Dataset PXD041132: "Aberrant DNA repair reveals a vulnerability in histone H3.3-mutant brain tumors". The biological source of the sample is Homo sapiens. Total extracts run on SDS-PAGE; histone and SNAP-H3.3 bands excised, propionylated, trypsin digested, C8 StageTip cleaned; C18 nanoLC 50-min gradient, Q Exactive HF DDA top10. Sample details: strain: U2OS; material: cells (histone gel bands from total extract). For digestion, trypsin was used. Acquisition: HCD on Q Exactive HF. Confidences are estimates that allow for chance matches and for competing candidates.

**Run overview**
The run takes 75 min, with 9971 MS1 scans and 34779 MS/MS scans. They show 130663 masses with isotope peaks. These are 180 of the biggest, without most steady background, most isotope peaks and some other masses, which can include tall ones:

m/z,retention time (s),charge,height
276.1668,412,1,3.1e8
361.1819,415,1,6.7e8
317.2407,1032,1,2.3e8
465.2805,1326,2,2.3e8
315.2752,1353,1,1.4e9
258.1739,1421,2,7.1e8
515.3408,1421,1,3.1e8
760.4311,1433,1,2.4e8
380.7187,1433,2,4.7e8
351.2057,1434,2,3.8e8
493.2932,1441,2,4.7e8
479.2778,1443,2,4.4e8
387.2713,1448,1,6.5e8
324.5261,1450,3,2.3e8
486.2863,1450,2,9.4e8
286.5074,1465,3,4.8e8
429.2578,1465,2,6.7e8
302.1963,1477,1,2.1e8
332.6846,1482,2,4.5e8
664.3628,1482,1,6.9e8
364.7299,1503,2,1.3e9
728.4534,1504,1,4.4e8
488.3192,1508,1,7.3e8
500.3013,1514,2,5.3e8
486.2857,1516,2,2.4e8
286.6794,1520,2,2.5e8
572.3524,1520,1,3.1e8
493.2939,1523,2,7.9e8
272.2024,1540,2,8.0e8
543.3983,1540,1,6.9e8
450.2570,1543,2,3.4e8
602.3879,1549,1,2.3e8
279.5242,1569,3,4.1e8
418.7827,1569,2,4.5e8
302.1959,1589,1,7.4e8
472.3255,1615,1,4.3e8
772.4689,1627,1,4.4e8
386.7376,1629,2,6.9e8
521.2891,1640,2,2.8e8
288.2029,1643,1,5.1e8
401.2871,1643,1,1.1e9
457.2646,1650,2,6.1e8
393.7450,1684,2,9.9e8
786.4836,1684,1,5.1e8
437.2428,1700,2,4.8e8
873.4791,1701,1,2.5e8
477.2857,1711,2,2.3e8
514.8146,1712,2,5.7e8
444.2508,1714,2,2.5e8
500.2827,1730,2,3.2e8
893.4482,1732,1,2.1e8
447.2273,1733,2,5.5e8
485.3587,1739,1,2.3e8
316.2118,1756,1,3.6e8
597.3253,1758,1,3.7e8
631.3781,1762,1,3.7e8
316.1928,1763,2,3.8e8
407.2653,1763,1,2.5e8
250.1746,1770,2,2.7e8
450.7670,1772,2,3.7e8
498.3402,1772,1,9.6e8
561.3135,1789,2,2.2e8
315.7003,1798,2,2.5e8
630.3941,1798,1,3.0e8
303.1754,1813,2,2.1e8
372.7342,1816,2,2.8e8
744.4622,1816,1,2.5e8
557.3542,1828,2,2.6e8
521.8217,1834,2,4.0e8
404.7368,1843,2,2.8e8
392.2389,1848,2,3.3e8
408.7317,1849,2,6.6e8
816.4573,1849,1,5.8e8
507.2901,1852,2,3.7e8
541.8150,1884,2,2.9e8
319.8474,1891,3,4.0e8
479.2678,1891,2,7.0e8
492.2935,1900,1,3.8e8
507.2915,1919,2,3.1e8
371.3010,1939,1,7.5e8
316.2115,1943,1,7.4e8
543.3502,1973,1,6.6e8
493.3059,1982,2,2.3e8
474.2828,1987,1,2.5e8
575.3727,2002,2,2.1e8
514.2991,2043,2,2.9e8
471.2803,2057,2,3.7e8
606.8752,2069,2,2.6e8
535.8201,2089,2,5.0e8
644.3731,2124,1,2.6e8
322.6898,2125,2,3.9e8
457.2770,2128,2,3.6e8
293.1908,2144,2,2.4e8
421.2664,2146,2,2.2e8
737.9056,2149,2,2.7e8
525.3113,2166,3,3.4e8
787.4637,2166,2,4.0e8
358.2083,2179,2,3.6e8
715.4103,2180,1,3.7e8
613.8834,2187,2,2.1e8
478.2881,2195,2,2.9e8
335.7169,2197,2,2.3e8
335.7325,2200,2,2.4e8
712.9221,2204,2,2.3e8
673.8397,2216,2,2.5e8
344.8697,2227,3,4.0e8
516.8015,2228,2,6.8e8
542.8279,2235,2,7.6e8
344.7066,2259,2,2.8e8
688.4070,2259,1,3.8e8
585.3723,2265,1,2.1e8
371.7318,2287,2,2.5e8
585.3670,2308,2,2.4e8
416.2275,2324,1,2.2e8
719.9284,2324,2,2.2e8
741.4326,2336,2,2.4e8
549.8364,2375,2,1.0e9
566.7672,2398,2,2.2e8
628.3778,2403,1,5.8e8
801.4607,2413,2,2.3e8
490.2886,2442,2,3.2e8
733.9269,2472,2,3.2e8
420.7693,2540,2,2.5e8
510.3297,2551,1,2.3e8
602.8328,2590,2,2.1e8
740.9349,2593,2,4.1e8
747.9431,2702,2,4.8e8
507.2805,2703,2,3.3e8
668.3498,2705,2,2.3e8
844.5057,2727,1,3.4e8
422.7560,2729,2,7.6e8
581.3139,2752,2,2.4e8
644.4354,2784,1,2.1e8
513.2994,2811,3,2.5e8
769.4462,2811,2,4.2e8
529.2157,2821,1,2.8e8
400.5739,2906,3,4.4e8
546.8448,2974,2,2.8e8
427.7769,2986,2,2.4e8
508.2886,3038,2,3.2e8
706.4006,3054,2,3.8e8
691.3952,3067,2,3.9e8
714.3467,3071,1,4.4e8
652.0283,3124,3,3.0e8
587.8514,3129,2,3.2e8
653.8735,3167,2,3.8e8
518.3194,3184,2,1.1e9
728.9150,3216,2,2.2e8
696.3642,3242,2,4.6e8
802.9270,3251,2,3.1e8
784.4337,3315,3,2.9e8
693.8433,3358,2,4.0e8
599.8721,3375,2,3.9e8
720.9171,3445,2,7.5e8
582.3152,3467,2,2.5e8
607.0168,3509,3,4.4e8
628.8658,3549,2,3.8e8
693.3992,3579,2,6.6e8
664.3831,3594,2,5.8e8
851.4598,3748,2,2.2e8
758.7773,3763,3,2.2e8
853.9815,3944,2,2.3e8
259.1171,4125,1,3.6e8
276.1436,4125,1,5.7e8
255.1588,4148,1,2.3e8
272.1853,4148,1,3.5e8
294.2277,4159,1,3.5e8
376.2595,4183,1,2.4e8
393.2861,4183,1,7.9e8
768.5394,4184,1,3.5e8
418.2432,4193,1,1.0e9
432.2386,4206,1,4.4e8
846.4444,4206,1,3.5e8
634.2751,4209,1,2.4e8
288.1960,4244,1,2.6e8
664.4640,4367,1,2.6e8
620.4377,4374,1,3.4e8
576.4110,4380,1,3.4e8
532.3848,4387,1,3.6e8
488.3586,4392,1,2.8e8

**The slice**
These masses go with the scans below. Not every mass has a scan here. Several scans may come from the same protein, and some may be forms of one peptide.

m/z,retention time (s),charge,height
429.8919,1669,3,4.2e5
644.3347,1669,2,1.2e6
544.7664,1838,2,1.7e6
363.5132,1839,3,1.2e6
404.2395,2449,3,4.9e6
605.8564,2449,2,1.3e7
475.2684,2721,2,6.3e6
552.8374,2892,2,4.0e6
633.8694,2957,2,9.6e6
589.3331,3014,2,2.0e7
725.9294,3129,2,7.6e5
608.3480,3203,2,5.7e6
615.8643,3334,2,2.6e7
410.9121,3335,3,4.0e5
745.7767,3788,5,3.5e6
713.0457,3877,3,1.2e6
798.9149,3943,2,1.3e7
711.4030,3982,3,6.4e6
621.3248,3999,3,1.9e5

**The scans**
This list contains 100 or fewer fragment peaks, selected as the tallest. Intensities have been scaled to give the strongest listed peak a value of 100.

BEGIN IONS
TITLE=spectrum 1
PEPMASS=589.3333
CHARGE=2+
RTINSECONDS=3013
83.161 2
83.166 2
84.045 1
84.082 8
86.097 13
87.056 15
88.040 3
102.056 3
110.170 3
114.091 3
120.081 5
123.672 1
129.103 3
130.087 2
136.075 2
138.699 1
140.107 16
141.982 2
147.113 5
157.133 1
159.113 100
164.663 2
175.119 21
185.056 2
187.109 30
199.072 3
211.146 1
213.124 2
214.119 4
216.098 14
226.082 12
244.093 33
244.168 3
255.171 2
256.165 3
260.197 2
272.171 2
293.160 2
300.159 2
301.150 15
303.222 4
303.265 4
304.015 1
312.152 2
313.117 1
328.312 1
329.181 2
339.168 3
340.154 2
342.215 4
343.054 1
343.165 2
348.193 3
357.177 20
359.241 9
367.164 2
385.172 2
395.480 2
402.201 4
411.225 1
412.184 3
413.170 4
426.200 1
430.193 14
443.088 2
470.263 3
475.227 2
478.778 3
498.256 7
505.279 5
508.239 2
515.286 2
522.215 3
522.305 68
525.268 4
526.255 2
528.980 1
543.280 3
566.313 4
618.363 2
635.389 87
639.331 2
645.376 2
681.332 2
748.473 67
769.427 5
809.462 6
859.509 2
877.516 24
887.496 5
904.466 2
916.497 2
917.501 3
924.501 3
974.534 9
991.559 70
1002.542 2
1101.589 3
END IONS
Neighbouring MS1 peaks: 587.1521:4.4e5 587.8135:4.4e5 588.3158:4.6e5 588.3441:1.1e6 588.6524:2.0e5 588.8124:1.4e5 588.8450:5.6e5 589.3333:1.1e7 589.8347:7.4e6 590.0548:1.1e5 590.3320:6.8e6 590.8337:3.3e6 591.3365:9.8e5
What it could be:
1. SVNELIYK(+56.03)R, 90%
From: Large ribosomal subunit protein uL30 (RPL7, P18124)
Peak identities:
- E-H2O immonium, 84.045
- L/I immonium, 86.097
- N immonium, 87.056
- E immonium, 102.056
- Y immonium, 136.075
- a2, 159.113
- y1, 175.119
- b2, 187.109
- VN internal, 214.119
- NE-CO internal, 216.098
- NE-H2O internal, 226.082
- NE internal, 244.093
- b3, 301.150
- NEL-H2O internal, 339.168
- y2-NH3, 342.215
- YK(+56.03) internal, 348.193
- NEL internal, 357.177
- y2, 359.241
- a4, 402.201
- b4-H2O, 412.184
- b4-NH3, 413.170
- b4, 430.193
- NELI internal, 470.263
- y3-NH3, 505.279
- a5, 515.286
- y3, 522.305
- b5-H2O, 525.268
- b5-NH3, 526.255
- b5, 543.280
- y4-NH3, 618.363
- y4, 635.389
- b6-NH3, 639.331
- y5, 748.473
- y6-H2O, 859.509
- y6, 877.516
- y7-NH3, 974.534
- y7, 991.559

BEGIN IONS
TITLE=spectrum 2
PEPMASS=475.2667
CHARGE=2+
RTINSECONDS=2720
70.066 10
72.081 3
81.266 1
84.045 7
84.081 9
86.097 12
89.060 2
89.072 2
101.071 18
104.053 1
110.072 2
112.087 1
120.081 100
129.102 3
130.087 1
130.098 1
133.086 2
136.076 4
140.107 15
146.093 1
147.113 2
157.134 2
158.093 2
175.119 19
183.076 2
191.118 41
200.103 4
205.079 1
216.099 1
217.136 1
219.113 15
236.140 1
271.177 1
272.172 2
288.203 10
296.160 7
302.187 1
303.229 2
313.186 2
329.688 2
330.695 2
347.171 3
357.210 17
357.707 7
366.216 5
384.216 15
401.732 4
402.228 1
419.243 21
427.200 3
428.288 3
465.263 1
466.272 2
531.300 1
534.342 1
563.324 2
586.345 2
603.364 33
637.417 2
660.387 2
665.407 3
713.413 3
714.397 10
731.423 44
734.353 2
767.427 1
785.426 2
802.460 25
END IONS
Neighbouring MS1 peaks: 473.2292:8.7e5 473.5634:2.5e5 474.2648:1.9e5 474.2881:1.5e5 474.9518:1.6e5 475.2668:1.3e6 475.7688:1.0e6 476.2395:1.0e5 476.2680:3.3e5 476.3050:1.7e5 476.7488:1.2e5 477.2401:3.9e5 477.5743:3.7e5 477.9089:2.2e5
What it could be:
1. FAQK(+56.03)MLR, 90%
From: Large ribosomal subunit protein uL30 (RPL7, P18124)
Peak identities:
- Q-NH3 immonium, 84.045
- L/I immonium, 86.097
- Q immonium, 101.071
- M immonium, 104.053
- R-NH3 immonium, 112.087
- F immonium, 120.081
- y1-NH3, 158.093
- y1, 175.119
- a2, 191.118
- AQ internal, 200.103
- b2, 219.113
- y2-NH3, 271.177
- y2, 288.203
- y4++, 302.187
- QK(+56.03) internal, 313.186
- b3, 347.171
- y5++, 366.216
- y6++, 401.732
- y3, 419.243
- y4, 603.364
- y5-NH3, 714.397
- y5, 731.423
- y6-NH3, 785.426
- y6, 802.460

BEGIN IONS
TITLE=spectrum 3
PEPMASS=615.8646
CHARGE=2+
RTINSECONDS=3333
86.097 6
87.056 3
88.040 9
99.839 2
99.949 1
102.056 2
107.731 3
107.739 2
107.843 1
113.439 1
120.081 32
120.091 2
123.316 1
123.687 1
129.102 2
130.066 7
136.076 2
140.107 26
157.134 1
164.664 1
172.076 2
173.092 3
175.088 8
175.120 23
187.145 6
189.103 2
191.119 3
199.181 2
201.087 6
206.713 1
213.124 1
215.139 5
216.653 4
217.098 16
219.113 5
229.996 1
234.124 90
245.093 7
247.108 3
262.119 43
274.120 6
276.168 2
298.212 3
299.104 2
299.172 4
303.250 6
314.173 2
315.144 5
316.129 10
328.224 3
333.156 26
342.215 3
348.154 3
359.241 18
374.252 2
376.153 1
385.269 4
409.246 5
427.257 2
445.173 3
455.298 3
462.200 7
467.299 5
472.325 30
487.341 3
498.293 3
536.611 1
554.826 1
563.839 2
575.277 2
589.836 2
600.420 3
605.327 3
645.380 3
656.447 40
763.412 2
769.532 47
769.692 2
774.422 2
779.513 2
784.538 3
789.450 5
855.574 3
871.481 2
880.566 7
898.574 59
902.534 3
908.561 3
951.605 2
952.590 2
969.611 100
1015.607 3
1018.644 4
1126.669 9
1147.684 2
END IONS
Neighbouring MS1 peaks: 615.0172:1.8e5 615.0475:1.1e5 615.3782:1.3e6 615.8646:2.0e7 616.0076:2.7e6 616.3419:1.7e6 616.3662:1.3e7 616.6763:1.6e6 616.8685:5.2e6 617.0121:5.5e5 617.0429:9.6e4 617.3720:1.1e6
What it could be:
1. NFAELK(+56.03)IK(+56.03)R, 90%
From: Large ribosomal subunit protein uL30 (RPL7, P18124)
Peak identities:
- L/I immonium, 86.097
- a1, 87.056
- E immonium, 102.056
- F immonium, 120.081
- AE-CO internal, 173.092
- y1, 175.120
- FA-CO internal, 191.119
- AE internal, 201.087
- FA internal, 219.113
- a2, 234.124
- b2-NH3, 245.093
- b2, 262.119
- LK(+56.03) internal, 298.212
- AEL internal, 314.173
- b3-H2O, 315.144
- b3-NH3, 316.129
- b3, 333.156
- y2-NH3, 342.215
- FAE internal, 348.154
- y2, 359.241
- y5++, 385.269
- ELK(+56.03)-H2O internal, 409.246
- ELK(+56.03) internal, 427.257
- b4-NH3, 445.173
- y3-NH3, 455.298
- b4, 462.200
- y3, 472.325
- AELK(+56.03) internal, 498.293
- y4, 656.447
- y5, 769.532
- y6-H2O, 880.566
- y6, 898.574
- y7-H2O, 951.605
- y7-NH3, 952.590
- y7, 969.611

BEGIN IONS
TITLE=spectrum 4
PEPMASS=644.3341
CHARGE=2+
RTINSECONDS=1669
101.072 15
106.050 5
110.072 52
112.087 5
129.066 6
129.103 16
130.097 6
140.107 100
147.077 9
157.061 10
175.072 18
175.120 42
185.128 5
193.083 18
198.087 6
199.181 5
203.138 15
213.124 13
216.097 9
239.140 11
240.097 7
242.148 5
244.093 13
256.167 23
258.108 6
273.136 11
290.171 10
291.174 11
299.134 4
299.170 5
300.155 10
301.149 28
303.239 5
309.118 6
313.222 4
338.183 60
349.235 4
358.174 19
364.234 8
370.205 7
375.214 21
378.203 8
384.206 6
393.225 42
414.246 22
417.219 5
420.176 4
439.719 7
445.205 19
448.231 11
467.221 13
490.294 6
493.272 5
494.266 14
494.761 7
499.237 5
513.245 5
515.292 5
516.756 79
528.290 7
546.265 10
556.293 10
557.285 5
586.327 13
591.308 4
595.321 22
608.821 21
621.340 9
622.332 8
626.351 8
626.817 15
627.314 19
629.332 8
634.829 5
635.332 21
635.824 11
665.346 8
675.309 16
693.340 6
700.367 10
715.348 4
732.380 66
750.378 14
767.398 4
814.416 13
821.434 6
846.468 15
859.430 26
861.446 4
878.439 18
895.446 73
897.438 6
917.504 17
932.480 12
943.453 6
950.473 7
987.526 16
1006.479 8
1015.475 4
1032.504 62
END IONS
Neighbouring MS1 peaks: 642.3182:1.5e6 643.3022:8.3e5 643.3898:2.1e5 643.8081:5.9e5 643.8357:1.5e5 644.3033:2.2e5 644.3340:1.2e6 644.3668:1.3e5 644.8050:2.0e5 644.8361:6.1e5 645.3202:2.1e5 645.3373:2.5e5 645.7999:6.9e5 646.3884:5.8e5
What it could be:
1. AK(+56.03)HYHKEYR, 90%
From: Large ribosomal subunit protein uL30 (RPL7, P18124)
Peak identities:
- H immonium, 110.072
- R-NH3 immonium, 112.087
- y1, 175.120
- b2-NH3, 239.140
- b2, 256.167
- y2, 338.183
- b3-H2O, 375.214
- b3, 393.225
- y6-NH3++, 439.719
- y6++, 448.231
- y3, 467.221
- y7++, 516.756
- b4, 556.293
- b8++, 557.285
- y4, 595.321
- y8++, 608.821
- prec-H2O++, 635.332
- prec-NH3++, 635.824
- b5, 693.340
- y5-NH3, 715.348
- y5, 732.380
- b6, 821.434
- y6, 895.446
- b7-H2O, 932.480
- y7-NH3, 1015.475
- y7, 1032.504

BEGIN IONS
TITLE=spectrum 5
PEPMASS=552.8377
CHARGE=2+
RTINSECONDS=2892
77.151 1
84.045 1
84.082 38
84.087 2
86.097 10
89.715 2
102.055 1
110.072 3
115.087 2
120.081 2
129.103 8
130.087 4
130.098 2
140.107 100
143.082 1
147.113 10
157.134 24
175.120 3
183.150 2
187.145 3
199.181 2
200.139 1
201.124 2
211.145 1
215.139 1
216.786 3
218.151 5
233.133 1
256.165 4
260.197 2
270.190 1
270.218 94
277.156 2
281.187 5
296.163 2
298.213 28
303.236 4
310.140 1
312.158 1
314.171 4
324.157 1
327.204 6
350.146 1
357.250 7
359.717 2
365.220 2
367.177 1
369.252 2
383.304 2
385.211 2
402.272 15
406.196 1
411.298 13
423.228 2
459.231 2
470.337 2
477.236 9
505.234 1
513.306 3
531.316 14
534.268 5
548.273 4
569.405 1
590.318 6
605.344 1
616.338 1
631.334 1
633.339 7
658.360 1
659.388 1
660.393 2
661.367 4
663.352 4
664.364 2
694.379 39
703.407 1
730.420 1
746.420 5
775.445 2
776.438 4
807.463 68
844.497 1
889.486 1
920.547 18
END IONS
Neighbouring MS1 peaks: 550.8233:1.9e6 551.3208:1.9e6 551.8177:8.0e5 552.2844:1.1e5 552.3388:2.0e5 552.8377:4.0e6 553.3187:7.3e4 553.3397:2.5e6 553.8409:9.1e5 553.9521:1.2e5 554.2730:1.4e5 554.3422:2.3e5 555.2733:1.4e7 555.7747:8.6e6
What it could be:
1. K(+56.03)LIYEK(+56.03)AK, 90%
From: Large ribosomal subunit protein uL30 (RPL7, P18124)
Peak identities:
- E-H2O immonium, 84.045
- K-NH3 immonium, 84.082
- L/I immonium, 86.097
- E immonium, 102.055
- y1-H2O, 129.103
- y1-NH3, 130.087
- y1, 147.113
- a1, 157.134
- y2-H2O, 200.139
- y2-NH3, 201.124
- y2, 218.151
- K(+56.03)A internal, 256.165
- a2, 270.218
- IY internal, 277.156
- b2-NH3, 281.187
- EK(+56.03)-H2O internal, 296.163
- b2, 298.213
- EK(+56.03) internal, 314.171
- a3, 383.304
- EK(+56.03)A internal, 385.211
- y3, 402.272
- IYE internal, 406.196
- b3, 411.298
- YEK(+56.03) internal, 477.236
- y4-H2O, 513.306
- y4, 531.316
- YEK(+56.03)A internal, 548.273
- IYEK(+56.03) internal, 590.318
- y5, 694.379
- b5, 703.407
- y6, 807.463
- y7, 920.547

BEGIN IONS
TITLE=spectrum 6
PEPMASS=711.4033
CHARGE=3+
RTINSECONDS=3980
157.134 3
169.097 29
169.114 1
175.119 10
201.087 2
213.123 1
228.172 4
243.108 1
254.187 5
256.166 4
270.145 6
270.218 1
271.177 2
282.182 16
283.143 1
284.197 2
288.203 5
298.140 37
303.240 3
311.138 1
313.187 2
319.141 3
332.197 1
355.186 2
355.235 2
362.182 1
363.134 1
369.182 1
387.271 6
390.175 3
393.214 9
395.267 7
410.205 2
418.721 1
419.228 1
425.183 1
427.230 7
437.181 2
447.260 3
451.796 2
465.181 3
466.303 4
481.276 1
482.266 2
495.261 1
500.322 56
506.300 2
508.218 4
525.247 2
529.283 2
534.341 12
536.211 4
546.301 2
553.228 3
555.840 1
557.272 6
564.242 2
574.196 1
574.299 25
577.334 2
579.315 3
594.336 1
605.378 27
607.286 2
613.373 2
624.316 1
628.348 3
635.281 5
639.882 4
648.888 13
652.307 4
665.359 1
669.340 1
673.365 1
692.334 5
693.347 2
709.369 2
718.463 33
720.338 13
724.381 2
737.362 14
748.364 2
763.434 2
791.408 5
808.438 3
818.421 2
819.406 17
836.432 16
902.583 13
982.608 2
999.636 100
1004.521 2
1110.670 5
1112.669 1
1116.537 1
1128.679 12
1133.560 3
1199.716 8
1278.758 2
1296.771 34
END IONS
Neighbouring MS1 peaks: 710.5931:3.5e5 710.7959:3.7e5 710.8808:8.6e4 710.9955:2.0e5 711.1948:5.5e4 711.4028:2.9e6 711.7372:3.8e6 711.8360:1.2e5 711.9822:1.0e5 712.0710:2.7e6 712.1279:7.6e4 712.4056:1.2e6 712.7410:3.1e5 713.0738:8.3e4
What it could be:
1. (+56.03)-KAGNFYVPAEPK(+56.03)LAFVIR, 55%
2. K(+56.03)AGNFYVPAEPK(+56.03)LAFVIR, 35%
The site of the modification is ambiguous.
From: Large ribosomal subunit protein uL30 (RPL7, P18124)
Peak identities for the leading candidate:
- a1, 157.134
- PA internal, 169.097
- y1, 175.119
- AE internal, 201.087
- a2, 228.172
- AGN internal, 243.108
- PK(+56.03)-CO internal, 254.187
- b2, 256.166
- y2-NH3, 271.177
- PK(+56.03) internal, 282.182
- FY-CO internal, 283.143
- y2, 288.203
- PAE internal, 298.140
- FY internal, 311.138
- b3, 313.187
- GNF internal, 319.141
- LAF internal, 332.197
- b6++, 369.182
- y3, 387.271
- AGNF internal, 390.175
- PK(+56.03)L internal, 395.267
- b4-NH3, 410.205
- b7++, 418.721
- NFY internal, 425.183
- b4, 427.230
- y7++, 451.796
- PK(+56.03)LA internal, 466.303
- y8++, 500.322
- y4, 534.341
- a5, 546.301
- y9-H2O++, 555.840
- b5-NH3, 557.272
- b5, 574.299
- PAEPK(+56.03) internal, 579.315
- y5, 605.378
- PK(+56.03)LAF internal, 613.373
- y11-H2O++, 639.882
- y11++, 648.888
- a6, 709.369
- y6, 718.463
- b6-NH3, 720.338
- b6, 737.362
- a7, 808.438
- b7-H2O, 818.421
- b7-NH3, 819.406
- b7, 836.432
- y7, 902.583
- y8-NH3, 982.608
- y8, 999.636
- b9, 1004.521
- y9-H2O, 1110.670
- b10-NH3, 1116.537
- y9, 1128.679
- b10, 1133.560
- y10, 1199.716
- y11-H2O, 1278.758
- y11, 1296.771

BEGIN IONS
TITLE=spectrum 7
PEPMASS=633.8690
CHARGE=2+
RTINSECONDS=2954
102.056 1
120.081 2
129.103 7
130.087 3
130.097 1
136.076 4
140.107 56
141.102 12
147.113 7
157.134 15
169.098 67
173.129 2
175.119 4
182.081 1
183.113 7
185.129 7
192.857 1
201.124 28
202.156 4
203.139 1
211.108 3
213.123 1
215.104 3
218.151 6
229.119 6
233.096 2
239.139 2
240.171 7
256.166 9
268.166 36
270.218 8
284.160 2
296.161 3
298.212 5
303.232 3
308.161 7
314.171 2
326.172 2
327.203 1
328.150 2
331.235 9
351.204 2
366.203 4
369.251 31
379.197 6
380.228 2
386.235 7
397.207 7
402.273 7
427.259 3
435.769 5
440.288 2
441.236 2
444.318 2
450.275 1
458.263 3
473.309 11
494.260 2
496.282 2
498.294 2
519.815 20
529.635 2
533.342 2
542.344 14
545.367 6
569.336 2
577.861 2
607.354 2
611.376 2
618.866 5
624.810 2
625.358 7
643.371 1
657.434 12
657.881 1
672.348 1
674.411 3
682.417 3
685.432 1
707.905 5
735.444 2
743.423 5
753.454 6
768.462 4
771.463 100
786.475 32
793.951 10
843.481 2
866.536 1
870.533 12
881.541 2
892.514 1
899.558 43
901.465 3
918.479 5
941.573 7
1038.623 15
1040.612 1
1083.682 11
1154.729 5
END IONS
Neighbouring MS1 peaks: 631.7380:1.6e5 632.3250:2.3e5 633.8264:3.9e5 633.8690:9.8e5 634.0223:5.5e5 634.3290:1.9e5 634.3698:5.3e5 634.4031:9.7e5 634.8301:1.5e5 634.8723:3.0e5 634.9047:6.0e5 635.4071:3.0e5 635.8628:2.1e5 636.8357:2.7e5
What it could be:
1. EVPAVPETLK(+56.03)K, 90%
From: Large ribosomal subunit protein uL30 (RPL7, P18124)
Peak identities:
- a1, 102.056
- y1-H2O, 129.103
- y1-NH3, 130.087
- y1, 147.113
- a2, 201.124
- b2-H2O, 211.108
- b2, 229.119
- VPA internal, 268.166
- b3-H2O, 308.161
- b3, 326.172
- PET internal, 328.150
- y2, 331.235
- b4-H2O, 379.197
- y6++, 386.235
- b4, 397.207
- y7-NH3++, 427.259
- y7++, 435.769
- PETL internal, 441.236
- y3, 444.318
- PAVPE internal, 494.260
- b5, 496.282
- y9++, 519.815
- y4, 545.367
- prec-NH3++, 625.358
- y5, 674.411
- y6-H2O, 753.454
- y6, 771.463
- y7, 870.533
- y8, 941.573
- y9, 1038.623

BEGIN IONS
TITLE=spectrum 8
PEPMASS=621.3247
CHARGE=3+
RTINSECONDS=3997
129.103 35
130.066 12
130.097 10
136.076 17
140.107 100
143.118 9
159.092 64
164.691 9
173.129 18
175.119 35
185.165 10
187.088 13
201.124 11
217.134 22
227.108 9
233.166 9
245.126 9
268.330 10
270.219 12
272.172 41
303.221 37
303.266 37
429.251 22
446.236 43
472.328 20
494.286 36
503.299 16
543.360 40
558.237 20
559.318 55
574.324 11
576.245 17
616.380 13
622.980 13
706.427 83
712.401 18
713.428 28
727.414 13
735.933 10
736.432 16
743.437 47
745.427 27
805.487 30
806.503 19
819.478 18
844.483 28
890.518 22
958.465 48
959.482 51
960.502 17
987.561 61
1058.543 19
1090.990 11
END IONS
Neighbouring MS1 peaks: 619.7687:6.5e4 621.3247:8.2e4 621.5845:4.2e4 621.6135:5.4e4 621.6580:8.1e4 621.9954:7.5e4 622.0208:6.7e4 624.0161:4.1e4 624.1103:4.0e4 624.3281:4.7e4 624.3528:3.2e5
What it could be:
1. EANNFLWPFK(+56.03)LSSPR, 90%
From: Large ribosomal subunit protein uL30 (RPL7, P18124)
Peak identities:
- W immonium, 159.092
- y1, 175.119
- y2, 272.172
- PFK(+56.03) internal, 429.251
- y4, 446.236
- y8++, 494.286
- b5-H2O, 558.237
- y5, 559.318
- b5, 576.245
- y6, 743.437
- y7, 890.518
- y8, 987.561

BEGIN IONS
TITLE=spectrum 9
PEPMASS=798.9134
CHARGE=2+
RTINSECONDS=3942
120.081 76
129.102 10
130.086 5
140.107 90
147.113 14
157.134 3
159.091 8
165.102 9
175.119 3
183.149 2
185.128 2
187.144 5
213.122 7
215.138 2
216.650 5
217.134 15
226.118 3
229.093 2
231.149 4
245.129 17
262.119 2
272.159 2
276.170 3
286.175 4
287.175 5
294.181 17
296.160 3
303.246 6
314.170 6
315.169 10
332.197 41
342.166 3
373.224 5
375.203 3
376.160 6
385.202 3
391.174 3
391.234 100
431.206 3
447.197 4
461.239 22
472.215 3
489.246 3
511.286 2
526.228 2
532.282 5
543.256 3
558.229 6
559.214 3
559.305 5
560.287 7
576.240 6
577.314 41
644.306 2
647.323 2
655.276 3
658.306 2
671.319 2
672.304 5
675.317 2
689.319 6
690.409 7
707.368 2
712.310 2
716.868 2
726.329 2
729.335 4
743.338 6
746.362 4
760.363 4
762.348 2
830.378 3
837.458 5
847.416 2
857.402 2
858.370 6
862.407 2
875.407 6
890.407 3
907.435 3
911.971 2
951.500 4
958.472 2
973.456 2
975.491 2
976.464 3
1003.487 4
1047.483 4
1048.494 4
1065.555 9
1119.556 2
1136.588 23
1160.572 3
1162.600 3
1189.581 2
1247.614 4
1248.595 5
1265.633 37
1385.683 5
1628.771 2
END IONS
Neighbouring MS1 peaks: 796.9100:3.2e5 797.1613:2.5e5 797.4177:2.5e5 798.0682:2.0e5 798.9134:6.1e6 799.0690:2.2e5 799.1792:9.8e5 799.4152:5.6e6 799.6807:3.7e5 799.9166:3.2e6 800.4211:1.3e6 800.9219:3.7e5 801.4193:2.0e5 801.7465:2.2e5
What it could be:
1. FK(+56.03)EANNFLWPFK, 90%
From: Large ribosomal subunit protein uL30 (RPL7, P18124)
Peak identities:
- F immonium, 120.081
- y1-H2O, 129.102
- y1-NH3, 130.086
- y1, 147.113
- W immonium, 159.091
- PF-CO internal, 217.134
- NN internal, 229.093
- PF internal, 245.129
- NF internal, 262.119
- y2-H2O, 276.170
- K(+56.03)E-CO internal, 286.175
- y2, 294.181
- K(+56.03)E-H2O internal, 296.160
- K(+56.03)E internal, 314.170
- b2-NH3, 315.169
- b2, 332.197
- y3-H2O, 373.224
- NFL internal, 375.203
- NNF internal, 376.160
- y3, 391.234
- WPF internal, 431.206
- ANNF internal, 447.197
- b3, 461.239
- NNFL internal, 489.246
- b4, 532.282
- y4-H2O, 559.305
- y4-NH3, 560.287
- y4, 577.314
- b6-NH3, 743.338
- b6, 760.363
- y6, 837.458
- b7-NH3, 890.407
- b7, 907.435
- y7, 951.500
- b8-NH3, 1003.487
- y8, 1065.555
- y9-NH3, 1119.556
- y9, 1136.588
- b9-NH3, 1189.581
- y10-H2O, 1247.614
- y10-NH3, 1248.595
- y10, 1265.633

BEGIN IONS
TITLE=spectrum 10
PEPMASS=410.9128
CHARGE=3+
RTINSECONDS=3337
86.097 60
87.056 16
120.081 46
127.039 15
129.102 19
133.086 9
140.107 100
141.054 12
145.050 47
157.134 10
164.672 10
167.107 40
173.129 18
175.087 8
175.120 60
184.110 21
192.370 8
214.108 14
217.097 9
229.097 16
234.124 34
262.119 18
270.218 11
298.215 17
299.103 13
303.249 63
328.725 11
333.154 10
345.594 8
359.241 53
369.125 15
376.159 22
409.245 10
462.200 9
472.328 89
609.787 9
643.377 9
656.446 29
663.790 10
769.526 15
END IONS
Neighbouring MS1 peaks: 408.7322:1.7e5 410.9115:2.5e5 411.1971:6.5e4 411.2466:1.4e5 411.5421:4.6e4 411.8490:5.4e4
The same neutral mass as scan 3, in a different charge state and at about the same time. The peaks in common include scan 3's b2, b3, b4, y1, y2, y3, y4 and y5.
What it could be:
1. NFAELK(+56.03)IK(+56.03)R, 90%
From: Large ribosomal subunit protein uL30 (RPL7, P18124)
Peak identities:
- L/I immonium, 86.097
- a1, 87.056
- F immonium, 120.081
- y1, 175.120
- a2, 234.124
- b2, 262.119
- LK(+56.03)-CO internal, 270.218
- LK(+56.03) internal, 298.215
- y4++, 328.725
- b3, 333.154
- y2, 359.241
- b4, 462.200
- y3, 472.328
- y4, 656.446
- y5, 769.526

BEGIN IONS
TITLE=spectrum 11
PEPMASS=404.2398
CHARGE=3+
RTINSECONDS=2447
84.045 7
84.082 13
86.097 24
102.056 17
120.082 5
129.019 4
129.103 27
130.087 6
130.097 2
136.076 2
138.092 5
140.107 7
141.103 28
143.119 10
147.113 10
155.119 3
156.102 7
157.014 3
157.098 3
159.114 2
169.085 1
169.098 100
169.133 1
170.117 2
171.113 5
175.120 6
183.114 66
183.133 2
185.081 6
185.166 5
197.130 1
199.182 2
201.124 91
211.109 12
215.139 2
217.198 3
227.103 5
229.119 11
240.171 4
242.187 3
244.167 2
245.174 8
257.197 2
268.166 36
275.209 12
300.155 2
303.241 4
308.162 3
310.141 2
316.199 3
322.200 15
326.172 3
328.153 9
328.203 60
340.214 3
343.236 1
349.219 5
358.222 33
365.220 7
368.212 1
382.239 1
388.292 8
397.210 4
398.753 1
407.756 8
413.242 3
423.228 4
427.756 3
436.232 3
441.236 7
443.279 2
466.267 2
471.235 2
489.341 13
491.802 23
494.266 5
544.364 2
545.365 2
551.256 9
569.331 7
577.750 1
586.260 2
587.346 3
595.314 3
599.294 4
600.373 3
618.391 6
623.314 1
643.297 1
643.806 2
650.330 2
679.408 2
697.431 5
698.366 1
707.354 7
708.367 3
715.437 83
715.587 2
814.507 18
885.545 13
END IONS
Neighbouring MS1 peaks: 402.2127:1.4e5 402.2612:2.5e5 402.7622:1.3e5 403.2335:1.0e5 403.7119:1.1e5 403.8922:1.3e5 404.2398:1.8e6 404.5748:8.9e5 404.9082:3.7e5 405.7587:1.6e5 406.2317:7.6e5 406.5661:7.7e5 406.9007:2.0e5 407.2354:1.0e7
Compared with scan 7, the neutral mass is about 56.03 Da lighter. The peaks in common include that scan's b2, b3, b4 and y1. Shifted by that mass: scan 7's y2 to 275.209, y3 to 388.292, y4 to 489.341, y5 to 618.391, y6 to 715.437.
What it could be:
1. EVPAVPETLKK, 99%
From: Large ribosomal subunit protein uL30 (RPL7, P18124)
Peak identities:
- E-H2O immonium, 84.045
- K-NH3 immonium, 84.082
- L/I immonium, 86.097
- a1, 102.056
- y1-H2O, 129.103
- y1-NH3, 130.087
- PA-CO internal, 141.103
- AV-CO internal, 143.119
- y1, 147.113
- PA internal, 169.098
- VP-CO internal, 169.133
- AV internal, 171.113
- VP internal, 197.130
- a2, 201.124
- b2-H2O, 211.109
- TL internal, 215.139
- PE internal, 227.103
- b2, 229.119
- LK internal, 242.187
- y4++, 245.174
- y2-H2O, 257.197
- VPA internal, 268.166
- y2, 275.209
- b3-H2O, 308.162
- PET-H2O internal, 310.141
- b3, 326.172
- PET internal, 328.153
- y9+++, 328.203
- TLK internal, 343.236
- y6-H2O++, 349.219
- y6++, 358.222
- PAVP internal, 365.220
- y3, 388.292
- b4, 397.210
- y7-H2O++, 398.753
- y7++, 407.756
- PETL internal, 441.236
- y8++, 443.279
- y4, 489.341
- y9++, 491.802
- PAVPE internal, 494.266
- PETLK internal, 569.331
- PAVPET internal, 595.314
- y5-H2O, 600.373
- y5, 618.391
- y6-H2O, 697.431
- y6, 715.437
- y7, 814.507
- y8, 885.545

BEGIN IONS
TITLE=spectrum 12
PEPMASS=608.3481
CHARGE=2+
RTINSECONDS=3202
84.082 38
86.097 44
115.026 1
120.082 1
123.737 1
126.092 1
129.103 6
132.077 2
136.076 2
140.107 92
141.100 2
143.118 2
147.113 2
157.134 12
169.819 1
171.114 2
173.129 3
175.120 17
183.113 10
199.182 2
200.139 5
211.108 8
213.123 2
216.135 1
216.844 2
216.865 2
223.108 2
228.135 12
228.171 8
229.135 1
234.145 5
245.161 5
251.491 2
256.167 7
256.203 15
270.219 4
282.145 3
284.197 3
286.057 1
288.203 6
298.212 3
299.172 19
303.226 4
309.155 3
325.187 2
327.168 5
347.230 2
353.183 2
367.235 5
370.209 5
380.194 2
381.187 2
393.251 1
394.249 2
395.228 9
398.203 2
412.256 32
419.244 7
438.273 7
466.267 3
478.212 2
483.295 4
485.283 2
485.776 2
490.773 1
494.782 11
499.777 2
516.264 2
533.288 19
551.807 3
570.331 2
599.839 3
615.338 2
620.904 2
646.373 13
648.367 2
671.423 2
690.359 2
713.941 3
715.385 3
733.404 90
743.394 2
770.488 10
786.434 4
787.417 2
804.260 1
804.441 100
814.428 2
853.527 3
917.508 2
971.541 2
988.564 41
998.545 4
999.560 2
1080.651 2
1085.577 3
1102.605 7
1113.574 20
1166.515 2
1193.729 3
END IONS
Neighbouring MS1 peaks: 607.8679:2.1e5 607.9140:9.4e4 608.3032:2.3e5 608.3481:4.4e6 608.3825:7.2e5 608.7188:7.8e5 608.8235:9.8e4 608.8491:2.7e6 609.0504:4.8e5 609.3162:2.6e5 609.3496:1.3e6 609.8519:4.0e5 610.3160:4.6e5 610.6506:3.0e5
What it could be:
1. LNK(+56.03)ASINMLR, 90%
From: Large ribosomal subunit protein uL30 (RPL7, P18124)
Peak identities:
- L/I immonium, 86.097
- y1, 175.120
- a2, 200.139
- b2-NH3, 211.108
- b2, 228.135
- K(+56.03)A-CO internal, 228.171
- K(+56.03)A internal, 256.167
- y2, 288.203
- NK(+56.03) internal, 299.172
- NK(+56.03)A internal, 370.209
- b3-H2O, 394.249
- b3-NH3, 395.228
- b3, 412.256
- y3, 419.244
- b4-NH3, 466.267
- b4, 483.295
- y8-H2O++, 485.776
- y8++, 494.782
- y4-NH3, 516.264
- y4, 533.288
- y9++, 551.807
- b5, 570.331
- prec-NH3++, 599.839
- y5, 646.373
- y6, 733.404
- y7-H2O, 786.434
- y7-NH3, 787.417
- y7, 804.441
- y8-NH3, 971.541
- y8, 988.564
- y9-NH3, 1085.577
- y9, 1102.605

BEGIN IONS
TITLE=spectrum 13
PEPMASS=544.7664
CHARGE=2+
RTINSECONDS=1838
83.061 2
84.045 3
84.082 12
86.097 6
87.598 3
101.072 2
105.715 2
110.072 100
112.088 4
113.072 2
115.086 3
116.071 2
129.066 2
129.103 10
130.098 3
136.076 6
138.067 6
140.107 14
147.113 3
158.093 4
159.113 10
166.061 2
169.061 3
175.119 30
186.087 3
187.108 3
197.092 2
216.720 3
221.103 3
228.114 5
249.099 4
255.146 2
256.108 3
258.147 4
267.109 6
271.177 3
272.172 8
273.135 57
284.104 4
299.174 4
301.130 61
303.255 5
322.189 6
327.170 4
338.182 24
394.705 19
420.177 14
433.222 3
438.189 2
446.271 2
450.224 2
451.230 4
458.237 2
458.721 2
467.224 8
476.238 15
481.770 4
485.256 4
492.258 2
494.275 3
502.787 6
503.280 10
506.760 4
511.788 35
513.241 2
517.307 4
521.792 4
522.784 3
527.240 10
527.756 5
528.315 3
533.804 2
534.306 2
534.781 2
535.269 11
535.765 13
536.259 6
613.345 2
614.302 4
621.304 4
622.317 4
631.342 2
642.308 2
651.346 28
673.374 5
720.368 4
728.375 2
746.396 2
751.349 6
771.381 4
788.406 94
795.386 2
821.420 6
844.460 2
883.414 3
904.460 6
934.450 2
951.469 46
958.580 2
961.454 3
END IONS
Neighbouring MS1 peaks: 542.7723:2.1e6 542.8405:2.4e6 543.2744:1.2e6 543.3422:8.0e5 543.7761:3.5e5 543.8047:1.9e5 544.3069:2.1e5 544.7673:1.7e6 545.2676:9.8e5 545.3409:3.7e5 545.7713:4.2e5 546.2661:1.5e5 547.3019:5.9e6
Compared with scan 4, the neutral mass is about 199.14 Da lighter. Shared peaks include scan 4's y1, y2 and y3.
What it could be:
1. HYHK(+56.03)EYR, 90%
From: Large ribosomal subunit protein uL30 (RPL7, P18124)
Peak identities:
- E-H2O immonium, 84.045
- H immonium, 110.072
- R-NH3 immonium, 112.088
- Y immonium, 136.076
- y1-NH3, 158.093
- y1, 175.119
- a2, 273.135
- b2, 301.130
- HK(+56.03) internal, 322.189
- y2, 338.182
- y5++, 394.705
- b3-H2O, 420.177
- HK(+56.03)E-H2O internal, 433.222
- b3, 438.189
- HK(+56.03)E internal, 451.230
- y3, 467.224
- y6++, 476.238
- prec-H2O++, 535.765
- prec-NH3++, 536.259
- y4, 651.346
- b5, 751.349
- y5-NH3, 771.381
- y5, 788.406
- y6-NH3, 934.450
- y6, 951.469

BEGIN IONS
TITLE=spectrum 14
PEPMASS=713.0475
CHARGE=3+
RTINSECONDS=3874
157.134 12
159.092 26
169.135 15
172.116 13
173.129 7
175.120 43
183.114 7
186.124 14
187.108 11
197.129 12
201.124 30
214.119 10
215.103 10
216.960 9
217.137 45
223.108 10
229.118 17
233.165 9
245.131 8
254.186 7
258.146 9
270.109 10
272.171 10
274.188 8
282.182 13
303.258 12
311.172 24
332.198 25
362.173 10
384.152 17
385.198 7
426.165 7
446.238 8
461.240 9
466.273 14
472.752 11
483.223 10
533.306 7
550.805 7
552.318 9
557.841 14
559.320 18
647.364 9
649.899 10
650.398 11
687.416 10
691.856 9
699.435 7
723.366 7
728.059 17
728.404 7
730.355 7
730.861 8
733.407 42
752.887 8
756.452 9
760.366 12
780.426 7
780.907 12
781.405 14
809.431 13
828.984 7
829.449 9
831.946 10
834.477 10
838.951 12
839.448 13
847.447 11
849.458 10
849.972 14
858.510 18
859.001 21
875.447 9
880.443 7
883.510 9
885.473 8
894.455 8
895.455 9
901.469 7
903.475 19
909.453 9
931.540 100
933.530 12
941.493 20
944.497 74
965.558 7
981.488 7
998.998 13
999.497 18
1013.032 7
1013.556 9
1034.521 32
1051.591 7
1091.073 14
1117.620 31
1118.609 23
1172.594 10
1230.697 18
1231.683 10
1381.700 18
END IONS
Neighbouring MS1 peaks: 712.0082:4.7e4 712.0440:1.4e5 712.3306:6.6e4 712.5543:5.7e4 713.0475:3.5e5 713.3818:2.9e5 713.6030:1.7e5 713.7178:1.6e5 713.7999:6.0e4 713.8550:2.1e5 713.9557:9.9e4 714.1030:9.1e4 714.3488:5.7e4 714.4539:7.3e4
Compared with scan 8, the neutral mass is about 275.17 Da heavier. Shared peaks include that scan's y1, y2, y4 and y5.
What it could be:
1. FK(+56.03)EANNFLWPFKLSSPR, 90%
From: Large ribosomal subunit protein uL30 (RPL7, P18124)
Peak identities:
- W immonium, 159.092
- y1, 175.120
- y2, 272.171
- b2, 332.198
- y4, 446.238
- b3, 461.240
- y8++, 466.273
- y9-NH3++, 550.805
- y5, 559.320
- y6, 687.416
- b6, 760.366
- b12-H2O++, 780.907
- b12-NH3++, 781.405
- y7, 834.477
- y14++, 838.951
- y14++ isotope, 839.448
- y15++, 903.475
- y8, 931.540
- y9, 1117.620
- y10, 1230.697

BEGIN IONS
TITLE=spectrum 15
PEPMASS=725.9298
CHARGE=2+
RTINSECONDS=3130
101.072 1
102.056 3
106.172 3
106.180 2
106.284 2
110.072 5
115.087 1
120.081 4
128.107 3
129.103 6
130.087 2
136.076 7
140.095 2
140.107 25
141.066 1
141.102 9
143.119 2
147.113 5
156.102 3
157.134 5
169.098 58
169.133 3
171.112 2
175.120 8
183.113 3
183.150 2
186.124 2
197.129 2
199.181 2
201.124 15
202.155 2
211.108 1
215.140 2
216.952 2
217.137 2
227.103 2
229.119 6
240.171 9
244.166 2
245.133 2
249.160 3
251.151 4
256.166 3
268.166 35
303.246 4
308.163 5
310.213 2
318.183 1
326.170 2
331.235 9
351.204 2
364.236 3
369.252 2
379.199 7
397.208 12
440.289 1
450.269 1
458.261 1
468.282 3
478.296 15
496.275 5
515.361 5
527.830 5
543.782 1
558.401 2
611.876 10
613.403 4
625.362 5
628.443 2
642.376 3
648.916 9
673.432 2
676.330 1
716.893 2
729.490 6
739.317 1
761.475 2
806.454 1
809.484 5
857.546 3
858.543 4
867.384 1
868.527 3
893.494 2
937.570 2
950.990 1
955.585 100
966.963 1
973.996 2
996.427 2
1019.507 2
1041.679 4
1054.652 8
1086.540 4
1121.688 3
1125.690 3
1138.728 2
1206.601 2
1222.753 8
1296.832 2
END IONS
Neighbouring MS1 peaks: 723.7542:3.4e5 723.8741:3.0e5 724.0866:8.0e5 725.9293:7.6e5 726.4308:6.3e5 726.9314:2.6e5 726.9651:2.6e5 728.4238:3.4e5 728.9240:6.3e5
Compared with scan 7, this peptide measures about 184.12 Da heavier. Recurring here: scan 7's b2, b3, b4, b5, y1 and y2. Moved by the same mass, divided by the ion's charge: scan 7's y3 to 628.443 (y4 here), y4 to 729.490 (y5 here), y6 to 955.585 (y7 here), y6++ to 478.296 (y7++ here), y7 to 1054.652 (y8 here).
What it could be:
1. EVPAVPETLK(+56.03)K(+56.03)K, 90%
From: Large ribosomal subunit protein uL30 (RPL7, P18124)
Peak identities:
- a1, 102.056
- y1-H2O, 129.103
- y1-NH3, 130.087
- PA-CO internal, 141.102
- AV-CO internal, 143.119
- y1, 147.113
- PA internal, 169.098
- VP-CO internal, 169.133
- AV internal, 171.112
- VP internal, 197.129
- a2, 201.124
- b2-H2O, 211.108
- TL internal, 215.140
- PE internal, 227.103
- b2, 229.119
- VPA internal, 268.166
- b3-H2O, 308.163
- b3, 326.170
- y2, 331.235
- K(+56.03)K(+56.03) internal, 369.252
- b4-H2O, 379.199
- b4, 397.208
- a5, 468.282
- y7++, 478.296
- b5, 496.275
- y3, 515.361
- y8++, 527.830
- y10++, 611.876
- PETLK(+56.03) internal, 625.362
- y4, 628.443
- y5, 729.490
- PETLK(+56.03)K(+56.03) internal, 809.484
- y7-H2O, 937.570
- y7, 955.585
- y8, 1054.652
- y9, 1125.690
- y10, 1222.753

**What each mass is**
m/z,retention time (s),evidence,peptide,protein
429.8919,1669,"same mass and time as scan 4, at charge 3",AK(+56.03)HYHKEYR,RPL7
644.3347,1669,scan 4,AK(+56.03)HYHKEYR,RPL7
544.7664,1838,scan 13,HYHK(+56.03)EYR,RPL7
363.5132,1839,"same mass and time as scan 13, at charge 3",HYHK(+56.03)EYR,RPL7
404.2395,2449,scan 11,EVPAVPETLKK,RPL7
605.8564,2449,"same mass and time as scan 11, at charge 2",EVPAVPETLKK,RPL7
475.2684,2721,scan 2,FAQK(+56.03)MLR,RPL7
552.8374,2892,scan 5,K(+56.03)LIYEK(+56.03)AK,RPL7
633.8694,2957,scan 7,EVPAVPETLK(+56.03)K,RPL7
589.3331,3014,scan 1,SVNELIYK(+56.03)R,RPL7
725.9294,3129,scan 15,EVPAVPETLK(+56.03)K(+56.03)K,RPL7
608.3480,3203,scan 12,LNK(+56.03)ASINMLR,RPL7
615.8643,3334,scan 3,NFAELK(+56.03)IK(+56.03)R,RPL7
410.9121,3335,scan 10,NFAELK(+56.03)IK(+56.03)R,RPL7
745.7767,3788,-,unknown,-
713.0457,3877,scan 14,FK(+56.03)EANNFLWPFKLSSPR,RPL7
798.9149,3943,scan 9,FK(+56.03)EANNFLWPFK,RPL7
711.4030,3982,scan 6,(+56.03)-KAGNFYVPAEPK(+56.03)LAFVIR (site uncertain),RPL7
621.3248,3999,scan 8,EANNFLWPFK(+56.03)LSSPR,RPL7

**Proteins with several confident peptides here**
- Scans 1, 2, 3, 4, 5, 6, 7, 8, 9, 10, 11, 12, 13, 14 and 15: 13 peptides of Large ribosomal subunit protein uL30 (RPL7, P18124). These scans cover residues 10-21, 24-32, 37-43, 48-62, 77-94, 125-134, 149-157 and 201-217 of its 248 residues.